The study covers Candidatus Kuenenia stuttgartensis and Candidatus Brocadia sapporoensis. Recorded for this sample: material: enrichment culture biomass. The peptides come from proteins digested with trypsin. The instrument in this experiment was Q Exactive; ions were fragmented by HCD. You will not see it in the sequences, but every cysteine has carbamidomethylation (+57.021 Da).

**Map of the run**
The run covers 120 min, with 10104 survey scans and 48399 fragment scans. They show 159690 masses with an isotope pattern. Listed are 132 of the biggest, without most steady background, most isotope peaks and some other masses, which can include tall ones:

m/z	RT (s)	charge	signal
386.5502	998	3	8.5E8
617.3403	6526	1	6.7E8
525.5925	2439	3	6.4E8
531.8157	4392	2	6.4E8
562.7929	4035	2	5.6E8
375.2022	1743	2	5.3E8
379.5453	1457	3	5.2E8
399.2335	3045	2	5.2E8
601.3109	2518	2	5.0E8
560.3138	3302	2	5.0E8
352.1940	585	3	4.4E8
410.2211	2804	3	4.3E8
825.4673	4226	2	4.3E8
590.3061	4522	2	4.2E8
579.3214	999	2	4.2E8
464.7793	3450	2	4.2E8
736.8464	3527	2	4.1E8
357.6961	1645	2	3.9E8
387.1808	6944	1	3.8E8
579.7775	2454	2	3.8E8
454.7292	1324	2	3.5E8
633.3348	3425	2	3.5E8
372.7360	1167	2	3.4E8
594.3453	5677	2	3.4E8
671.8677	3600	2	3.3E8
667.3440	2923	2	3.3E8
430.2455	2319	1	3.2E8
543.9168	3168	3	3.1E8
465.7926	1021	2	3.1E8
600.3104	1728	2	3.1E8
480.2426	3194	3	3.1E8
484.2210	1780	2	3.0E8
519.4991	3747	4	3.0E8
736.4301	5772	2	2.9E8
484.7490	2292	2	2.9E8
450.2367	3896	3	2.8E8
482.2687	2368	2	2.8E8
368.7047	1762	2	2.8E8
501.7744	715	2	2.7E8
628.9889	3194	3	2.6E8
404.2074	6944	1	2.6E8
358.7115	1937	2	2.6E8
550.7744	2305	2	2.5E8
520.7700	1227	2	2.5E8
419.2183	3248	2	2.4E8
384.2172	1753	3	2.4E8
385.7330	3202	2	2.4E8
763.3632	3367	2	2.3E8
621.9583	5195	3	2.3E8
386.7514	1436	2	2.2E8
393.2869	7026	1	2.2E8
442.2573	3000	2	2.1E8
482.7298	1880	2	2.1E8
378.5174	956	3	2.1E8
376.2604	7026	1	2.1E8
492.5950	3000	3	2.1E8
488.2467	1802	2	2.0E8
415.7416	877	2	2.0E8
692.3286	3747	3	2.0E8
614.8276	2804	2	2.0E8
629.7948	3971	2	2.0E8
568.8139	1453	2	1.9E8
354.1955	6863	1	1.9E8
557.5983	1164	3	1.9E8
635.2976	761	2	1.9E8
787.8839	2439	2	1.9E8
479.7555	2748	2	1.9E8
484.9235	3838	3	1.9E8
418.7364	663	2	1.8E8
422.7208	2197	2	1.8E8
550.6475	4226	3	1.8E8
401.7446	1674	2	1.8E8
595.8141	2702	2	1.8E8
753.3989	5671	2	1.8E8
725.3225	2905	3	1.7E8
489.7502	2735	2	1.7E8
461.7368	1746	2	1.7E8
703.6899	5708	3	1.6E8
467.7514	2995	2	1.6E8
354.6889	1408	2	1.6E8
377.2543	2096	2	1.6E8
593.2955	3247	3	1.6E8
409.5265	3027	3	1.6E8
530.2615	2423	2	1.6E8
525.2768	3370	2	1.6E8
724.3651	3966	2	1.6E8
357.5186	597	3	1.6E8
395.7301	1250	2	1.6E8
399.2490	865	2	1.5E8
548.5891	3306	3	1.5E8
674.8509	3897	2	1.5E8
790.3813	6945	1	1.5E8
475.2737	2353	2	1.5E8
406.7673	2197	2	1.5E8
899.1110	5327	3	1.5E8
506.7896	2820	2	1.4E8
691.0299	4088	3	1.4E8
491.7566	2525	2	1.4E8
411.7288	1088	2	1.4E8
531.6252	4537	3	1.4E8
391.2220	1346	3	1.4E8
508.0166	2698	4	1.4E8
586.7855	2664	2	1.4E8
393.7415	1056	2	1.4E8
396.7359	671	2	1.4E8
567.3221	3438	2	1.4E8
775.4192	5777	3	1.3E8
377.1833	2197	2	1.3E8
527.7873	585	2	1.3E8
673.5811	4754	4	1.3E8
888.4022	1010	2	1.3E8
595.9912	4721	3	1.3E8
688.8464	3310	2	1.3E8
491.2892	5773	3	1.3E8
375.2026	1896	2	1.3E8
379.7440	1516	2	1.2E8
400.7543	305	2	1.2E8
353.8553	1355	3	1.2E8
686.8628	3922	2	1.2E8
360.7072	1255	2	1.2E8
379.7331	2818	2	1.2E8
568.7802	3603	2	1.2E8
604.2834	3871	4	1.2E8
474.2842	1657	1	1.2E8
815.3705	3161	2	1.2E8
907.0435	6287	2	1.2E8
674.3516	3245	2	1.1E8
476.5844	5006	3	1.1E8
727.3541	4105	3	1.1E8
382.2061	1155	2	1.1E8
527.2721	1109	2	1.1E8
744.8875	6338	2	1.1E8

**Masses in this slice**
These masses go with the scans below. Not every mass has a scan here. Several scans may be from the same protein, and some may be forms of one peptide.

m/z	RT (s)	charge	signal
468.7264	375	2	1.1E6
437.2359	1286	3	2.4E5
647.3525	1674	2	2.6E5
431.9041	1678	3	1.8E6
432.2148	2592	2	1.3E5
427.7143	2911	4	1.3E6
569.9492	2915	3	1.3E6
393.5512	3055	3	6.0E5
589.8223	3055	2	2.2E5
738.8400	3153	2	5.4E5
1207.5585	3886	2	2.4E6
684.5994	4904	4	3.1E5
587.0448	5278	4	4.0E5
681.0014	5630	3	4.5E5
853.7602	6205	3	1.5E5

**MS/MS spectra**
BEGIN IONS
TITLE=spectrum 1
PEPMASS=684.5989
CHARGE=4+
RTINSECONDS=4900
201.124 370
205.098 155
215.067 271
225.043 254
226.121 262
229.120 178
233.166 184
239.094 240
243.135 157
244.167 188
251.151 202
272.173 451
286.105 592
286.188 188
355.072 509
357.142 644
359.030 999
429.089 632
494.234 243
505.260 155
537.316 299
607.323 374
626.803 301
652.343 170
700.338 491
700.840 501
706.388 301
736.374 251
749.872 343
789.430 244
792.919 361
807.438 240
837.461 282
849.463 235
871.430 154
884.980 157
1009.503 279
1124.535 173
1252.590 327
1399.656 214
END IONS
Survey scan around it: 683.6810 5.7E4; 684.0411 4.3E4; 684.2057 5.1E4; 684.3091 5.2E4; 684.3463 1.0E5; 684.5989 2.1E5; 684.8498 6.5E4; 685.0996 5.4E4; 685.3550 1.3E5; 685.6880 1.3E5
Top hit: IHDAGLVTWGSVVFGADGDGKDSFKR with an M+1 precursor
Chance of being right: 0.99
Ions assigned:
251.15	b2
286.19	y2-NH3
494.23	b5
505.26	y9++
537.32	y4
607.32	b6
626.80	y12++
652.34	y5
700.34	y13++
700.84	y13++ iso1
706.39	b7
749.87	y14++
789.43	b8-H2O
807.44	b8
837.46	y7
871.43	y17++
1009.50	y9
1124.54	y10
1252.59	y12
1399.66	y13

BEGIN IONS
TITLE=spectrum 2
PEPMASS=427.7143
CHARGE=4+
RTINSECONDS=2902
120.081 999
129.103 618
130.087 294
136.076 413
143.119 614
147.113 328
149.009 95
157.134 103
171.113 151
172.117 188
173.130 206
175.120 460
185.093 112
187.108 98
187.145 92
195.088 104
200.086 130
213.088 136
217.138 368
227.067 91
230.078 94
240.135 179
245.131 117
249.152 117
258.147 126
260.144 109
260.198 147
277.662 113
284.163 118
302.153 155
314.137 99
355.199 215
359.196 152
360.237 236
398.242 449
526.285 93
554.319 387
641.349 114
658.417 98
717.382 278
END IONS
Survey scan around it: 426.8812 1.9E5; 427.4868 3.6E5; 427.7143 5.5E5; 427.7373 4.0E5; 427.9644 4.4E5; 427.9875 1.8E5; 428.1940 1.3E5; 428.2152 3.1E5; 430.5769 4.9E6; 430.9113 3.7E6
Top hit: GLMLAEDNFYGHGKR
Chance of being right: 0.99
Ions assigned:
120.08	imm F
136.08	imm Y
143.12	a2
171.11	b2
175.12	y1
195.09	int GH
217.14	int LM-CO
230.08	int DN
245.13	int LM
249.15	y4++
277.66	y5++
302.15	b3
359.20	y6++
360.24	y3
554.32	y5
717.38	y6

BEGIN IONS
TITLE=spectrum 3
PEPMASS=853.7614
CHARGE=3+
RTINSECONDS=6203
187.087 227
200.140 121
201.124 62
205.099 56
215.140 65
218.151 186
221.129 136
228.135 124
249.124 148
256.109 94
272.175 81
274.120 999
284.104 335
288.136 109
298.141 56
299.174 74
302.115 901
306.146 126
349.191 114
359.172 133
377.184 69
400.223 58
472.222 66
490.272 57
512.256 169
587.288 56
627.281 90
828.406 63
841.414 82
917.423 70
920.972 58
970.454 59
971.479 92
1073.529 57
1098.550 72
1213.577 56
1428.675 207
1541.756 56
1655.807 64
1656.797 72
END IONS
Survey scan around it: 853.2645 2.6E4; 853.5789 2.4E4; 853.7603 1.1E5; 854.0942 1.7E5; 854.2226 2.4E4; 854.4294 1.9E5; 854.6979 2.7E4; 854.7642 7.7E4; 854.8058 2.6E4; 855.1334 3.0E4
Top hit: DWLGFTALNISQDKETLDYMAK
Chance of being right: 0.90
Ions assigned:
200.14	y2-H2O
201.12	y2-NH3
205.10	int GF
215.14	int TL
218.15	y2
221.13	int FT-CO
228.14	int LN
249.12	int FT
274.12	a2
284.10	b2-H2O
288.14	int GFT-H2O
299.17	int ALN
302.12	b2
306.15	int GFT
349.19	y3
377.18	int GFTA
400.22	int TALN
472.22	b4
512.26	y4
627.28	y5
828.41	y14++
841.41	y7
970.45	y8
1098.55	y9
1213.58	y10
1428.68	y12
1541.76	y13
1655.81	y14
1656.80	y14 iso1

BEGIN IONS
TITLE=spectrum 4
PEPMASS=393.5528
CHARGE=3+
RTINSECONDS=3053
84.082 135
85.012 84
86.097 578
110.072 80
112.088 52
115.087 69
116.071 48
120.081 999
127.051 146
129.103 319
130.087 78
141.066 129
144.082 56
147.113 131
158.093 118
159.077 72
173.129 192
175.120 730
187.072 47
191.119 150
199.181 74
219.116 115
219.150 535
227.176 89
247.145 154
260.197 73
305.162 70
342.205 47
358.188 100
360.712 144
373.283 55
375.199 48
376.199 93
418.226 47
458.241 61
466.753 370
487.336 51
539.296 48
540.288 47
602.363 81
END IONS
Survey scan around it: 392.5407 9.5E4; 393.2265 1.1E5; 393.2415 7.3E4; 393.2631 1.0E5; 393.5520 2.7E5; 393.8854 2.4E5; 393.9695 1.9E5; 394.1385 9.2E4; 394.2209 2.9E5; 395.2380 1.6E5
Top hit: VFPDREFLR
Chance of being right: 0.90
Ions assigned:
86.10	imm L/I
112.09	imm R-NH3
120.08	imm F
158.09	y1-NH3
175.12	y1
219.15	a2
247.15	b2
360.71	y5++
418.23	y6++
458.24	y7-NH3++
466.75	y7++
540.29	y8++

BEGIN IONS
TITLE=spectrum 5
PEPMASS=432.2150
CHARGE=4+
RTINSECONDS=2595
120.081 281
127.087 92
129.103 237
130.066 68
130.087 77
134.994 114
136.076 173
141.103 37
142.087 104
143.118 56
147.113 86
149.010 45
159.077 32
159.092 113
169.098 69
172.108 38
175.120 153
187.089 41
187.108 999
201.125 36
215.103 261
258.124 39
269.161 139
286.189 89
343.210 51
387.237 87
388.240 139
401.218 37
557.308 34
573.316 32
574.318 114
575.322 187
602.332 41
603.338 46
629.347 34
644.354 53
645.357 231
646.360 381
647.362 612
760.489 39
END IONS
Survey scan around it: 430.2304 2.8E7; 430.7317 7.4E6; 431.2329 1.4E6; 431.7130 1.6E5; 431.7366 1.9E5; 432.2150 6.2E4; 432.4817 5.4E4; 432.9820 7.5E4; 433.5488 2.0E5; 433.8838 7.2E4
Top hit: no confident match

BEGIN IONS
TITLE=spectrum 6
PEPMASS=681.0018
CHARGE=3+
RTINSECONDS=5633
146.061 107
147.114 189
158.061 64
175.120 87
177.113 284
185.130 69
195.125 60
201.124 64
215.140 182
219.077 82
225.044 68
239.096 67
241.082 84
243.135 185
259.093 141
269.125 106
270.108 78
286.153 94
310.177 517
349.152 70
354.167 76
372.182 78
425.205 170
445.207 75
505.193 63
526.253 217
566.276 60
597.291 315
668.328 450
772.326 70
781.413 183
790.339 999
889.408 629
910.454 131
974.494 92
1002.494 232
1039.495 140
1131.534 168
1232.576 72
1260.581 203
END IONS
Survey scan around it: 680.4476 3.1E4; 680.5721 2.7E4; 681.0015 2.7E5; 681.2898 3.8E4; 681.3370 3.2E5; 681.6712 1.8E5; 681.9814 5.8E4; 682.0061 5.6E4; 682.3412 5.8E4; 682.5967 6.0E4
Top hit: ERPYEDVLEELAATDYK
Chance of being right: 0.99
Ions assigned:
147.11	y1
185.13	int LA
215.14	int LE-CO
241.08	int EE-H2O
243.14	int LE
259.09	int EE
269.13	b2-NH3
286.15	b2
310.18	y2
425.21	y3
445.21	b7++
505.19	int PYED
526.25	y4
566.28	b9++
597.29	y5
668.33	y6
772.33	b6-H2O
781.41	y7
790.34	b6
889.41	b7
910.45	y8
974.49	a8
1002.49	b8
1039.50	y9
1131.53	b9
1260.58	b10

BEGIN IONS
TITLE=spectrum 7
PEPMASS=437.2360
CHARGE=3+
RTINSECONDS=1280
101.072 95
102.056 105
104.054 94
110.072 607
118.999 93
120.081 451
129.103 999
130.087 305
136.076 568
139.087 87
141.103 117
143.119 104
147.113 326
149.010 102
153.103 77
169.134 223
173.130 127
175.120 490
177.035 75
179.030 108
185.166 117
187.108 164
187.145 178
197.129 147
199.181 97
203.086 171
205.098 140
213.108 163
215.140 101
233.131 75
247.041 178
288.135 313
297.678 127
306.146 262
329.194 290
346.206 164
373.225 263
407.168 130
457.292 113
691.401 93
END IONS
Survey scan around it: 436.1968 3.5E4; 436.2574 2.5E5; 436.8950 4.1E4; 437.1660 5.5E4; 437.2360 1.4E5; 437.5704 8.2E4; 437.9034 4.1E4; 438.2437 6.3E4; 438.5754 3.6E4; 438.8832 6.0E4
Top hit: M(ox)MLINPHKPGR
Chance of being right: 0.65
Next best: MM(ox)LINPHKPGR 0.30
Ions assigned, assuming the first:
104.05	imm M
110.07	imm H
175.12	y1
297.68	y5++
329.19	y3
346.21	y6++
457.29	y4
691.40	y6

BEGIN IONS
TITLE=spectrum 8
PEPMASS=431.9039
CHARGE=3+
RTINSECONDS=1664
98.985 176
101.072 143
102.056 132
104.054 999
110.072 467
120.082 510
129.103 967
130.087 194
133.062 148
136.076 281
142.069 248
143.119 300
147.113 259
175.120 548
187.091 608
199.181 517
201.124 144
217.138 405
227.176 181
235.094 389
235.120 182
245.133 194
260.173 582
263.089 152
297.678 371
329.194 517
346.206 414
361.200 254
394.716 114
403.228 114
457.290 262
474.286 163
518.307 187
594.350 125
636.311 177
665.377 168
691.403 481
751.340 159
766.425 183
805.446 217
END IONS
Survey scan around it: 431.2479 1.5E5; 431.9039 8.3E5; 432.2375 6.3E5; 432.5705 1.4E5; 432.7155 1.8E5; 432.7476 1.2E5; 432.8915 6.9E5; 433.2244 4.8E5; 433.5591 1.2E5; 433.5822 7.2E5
Top hit: MMLINPHKPGR
Chance of being right: 0.99
Ions assigned:
104.05	imm M
110.07	imm H
175.12	y1
199.18	int LI-CO
217.14	int ML-CO
227.18	int LI
235.09	a2
235.12	int PH
245.13	int ML
263.09	b2
297.68	y5++
329.19	y3
346.21	y6++
394.72	y7-NH3++
403.23	y7++
457.29	y4
594.35	y5
691.40	y6
805.45	y7

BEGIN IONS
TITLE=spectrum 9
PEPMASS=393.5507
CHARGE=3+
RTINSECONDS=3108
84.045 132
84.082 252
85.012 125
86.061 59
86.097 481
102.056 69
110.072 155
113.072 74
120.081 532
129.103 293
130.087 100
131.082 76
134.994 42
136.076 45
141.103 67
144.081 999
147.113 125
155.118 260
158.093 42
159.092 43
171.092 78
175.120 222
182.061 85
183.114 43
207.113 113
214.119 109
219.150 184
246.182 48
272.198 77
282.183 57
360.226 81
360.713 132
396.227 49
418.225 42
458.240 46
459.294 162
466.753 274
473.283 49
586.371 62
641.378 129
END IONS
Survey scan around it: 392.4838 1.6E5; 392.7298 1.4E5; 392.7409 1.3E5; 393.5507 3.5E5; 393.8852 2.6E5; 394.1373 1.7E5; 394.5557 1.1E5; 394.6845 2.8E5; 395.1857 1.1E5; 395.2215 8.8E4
Same precursor as scan 4. Recurring here: scan 4's y1, y5++, y6++ and y7++.
Top hit: VFPDREFLR
Chance of being right: 0.99
Ions assigned:
84.05	imm E-H2O
86.10	imm L/I
102.06	imm E
120.08	imm F
158.09	y1-NH3
175.12	y1
219.15	a2
360.71	y5++
418.23	y6++
458.24	y7-NH3++
466.75	y7++

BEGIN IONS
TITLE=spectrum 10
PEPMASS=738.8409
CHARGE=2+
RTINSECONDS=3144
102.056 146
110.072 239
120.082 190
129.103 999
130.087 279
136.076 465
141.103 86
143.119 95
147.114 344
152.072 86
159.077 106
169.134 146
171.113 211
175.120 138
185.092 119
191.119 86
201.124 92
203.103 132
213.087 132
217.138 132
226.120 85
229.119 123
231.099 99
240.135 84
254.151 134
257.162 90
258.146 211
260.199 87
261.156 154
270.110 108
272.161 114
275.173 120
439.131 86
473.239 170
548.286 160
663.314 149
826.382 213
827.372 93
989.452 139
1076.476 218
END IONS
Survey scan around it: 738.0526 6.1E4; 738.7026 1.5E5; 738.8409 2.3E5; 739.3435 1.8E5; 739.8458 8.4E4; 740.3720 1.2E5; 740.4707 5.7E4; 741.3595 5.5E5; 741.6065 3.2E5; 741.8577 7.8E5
Top hit: LGTESYYDCIQK
Chance of being right: 0.99
Ions assigned:
102.06	imm E
129.10	y1-H2O
130.09	y1-NH3
136.08	imm Y
143.12	a2
147.11	y1
159.08	int GT
171.11	b2
203.10	int TE-CO
213.09	int TE-H2O
231.10	int TE
254.15	b3-H2O
257.16	y2-H2O
258.15	y2-NH3
272.16	b3
275.17	y2
439.13	int YDC
548.29	y4
663.31	y5
826.38	y6
989.45	y7
1076.48	y8

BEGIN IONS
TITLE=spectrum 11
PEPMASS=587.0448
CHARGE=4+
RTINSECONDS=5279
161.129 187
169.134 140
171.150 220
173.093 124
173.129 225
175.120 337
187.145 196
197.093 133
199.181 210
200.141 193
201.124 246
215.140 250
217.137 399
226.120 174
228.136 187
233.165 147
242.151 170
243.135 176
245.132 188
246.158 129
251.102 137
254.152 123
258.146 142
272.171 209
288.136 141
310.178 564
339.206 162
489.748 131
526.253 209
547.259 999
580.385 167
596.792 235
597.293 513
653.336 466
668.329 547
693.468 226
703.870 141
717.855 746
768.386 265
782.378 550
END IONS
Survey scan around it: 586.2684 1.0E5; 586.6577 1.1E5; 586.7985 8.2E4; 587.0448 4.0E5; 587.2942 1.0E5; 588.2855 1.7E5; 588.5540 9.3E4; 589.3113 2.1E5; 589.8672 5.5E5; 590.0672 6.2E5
Top hit: FRERPYEDVLEELAATDYK with an M+1 precursor
Chance of being right: 0.99
Ions assigned:
173.09	int AT
215.14	int LE-CO
243.14	int LE
310.18	y2
489.75	b7++
526.25	y4
547.26	b8++
596.79	b9++
597.29	y5
653.34	b10++
668.33	y6
717.86	b11++
782.38	b12++

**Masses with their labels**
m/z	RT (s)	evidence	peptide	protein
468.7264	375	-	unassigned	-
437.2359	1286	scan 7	M(ox)MLINPHKPGR (site uncertain)	Putative bacteriochlorophyllide d C-12(1)-methyltransferase (Q1Q2X1)
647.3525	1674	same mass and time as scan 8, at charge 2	MMLINPHKPGR	Putative bacteriochlorophyllide d C-12(1)-methyltransferase (Q1Q2X1)
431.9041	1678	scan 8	MMLINPHKPGR	Putative bacteriochlorophyllide d C-12(1)-methyltransferase (Q1Q2X1)
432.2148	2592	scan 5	unassigned	-
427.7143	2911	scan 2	GLMLAEDNFYGHGKR	Putative bacteriochlorophyllide d C-12(1)-methyltransferase (Q1Q2X1)
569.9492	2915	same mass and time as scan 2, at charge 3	GLMLAEDNFYGHGKR	Putative bacteriochlorophyllide d C-12(1)-methyltransferase (Q1Q2X1)
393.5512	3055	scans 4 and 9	VFPDREFLR	Putative bacteriochlorophyllide d C-12(1)-methyltransferase (Q1Q2X1)
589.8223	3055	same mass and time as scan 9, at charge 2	VFPDREFLR	Putative bacteriochlorophyllide d C-12(1)-methyltransferase (Q1Q2X1)
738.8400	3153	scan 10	LGTESYYDCIQK	Putative bacteriochlorophyllide d C-12(1)-methyltransferase (Q1Q2X1)
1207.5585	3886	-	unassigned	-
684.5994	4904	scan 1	IHDAGLVTWGSVVFGADGDGKDSFKR with an M+1 precursor	Putative bacteriochlorophyllide d C-12(1)-methyltransferase (Q1Q2X1)
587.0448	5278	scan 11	FRERPYEDVLEELAATDYK with an M+1 precursor	Putative bacteriochlorophyllide d C-12(1)-methyltransferase (Q1Q2X1)
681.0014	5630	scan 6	ERPYEDVLEELAATDYK	Putative bacteriochlorophyllide d C-12(1)-methyltransferase (Q1Q2X1)
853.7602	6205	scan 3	DWLGFTALNISQDKETLDYMAK	Putative bacteriochlorophyllide d C-12(1)-methyltransferase (Q1Q2X1)

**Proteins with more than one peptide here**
- Scans 1, 2, 3, 4, 6, 7, 8, 9, 10 and 11: 8 peptides of Putative bacteriochlorophyllide d C-12(1)-methyltransferase (KsCSTR_20980, Q1Q2X1, Kuenenia stuttgartiensis). These scans cover residues 4-14, 153-161, 194-227, 247-268 and 297-334 of its 486 residues.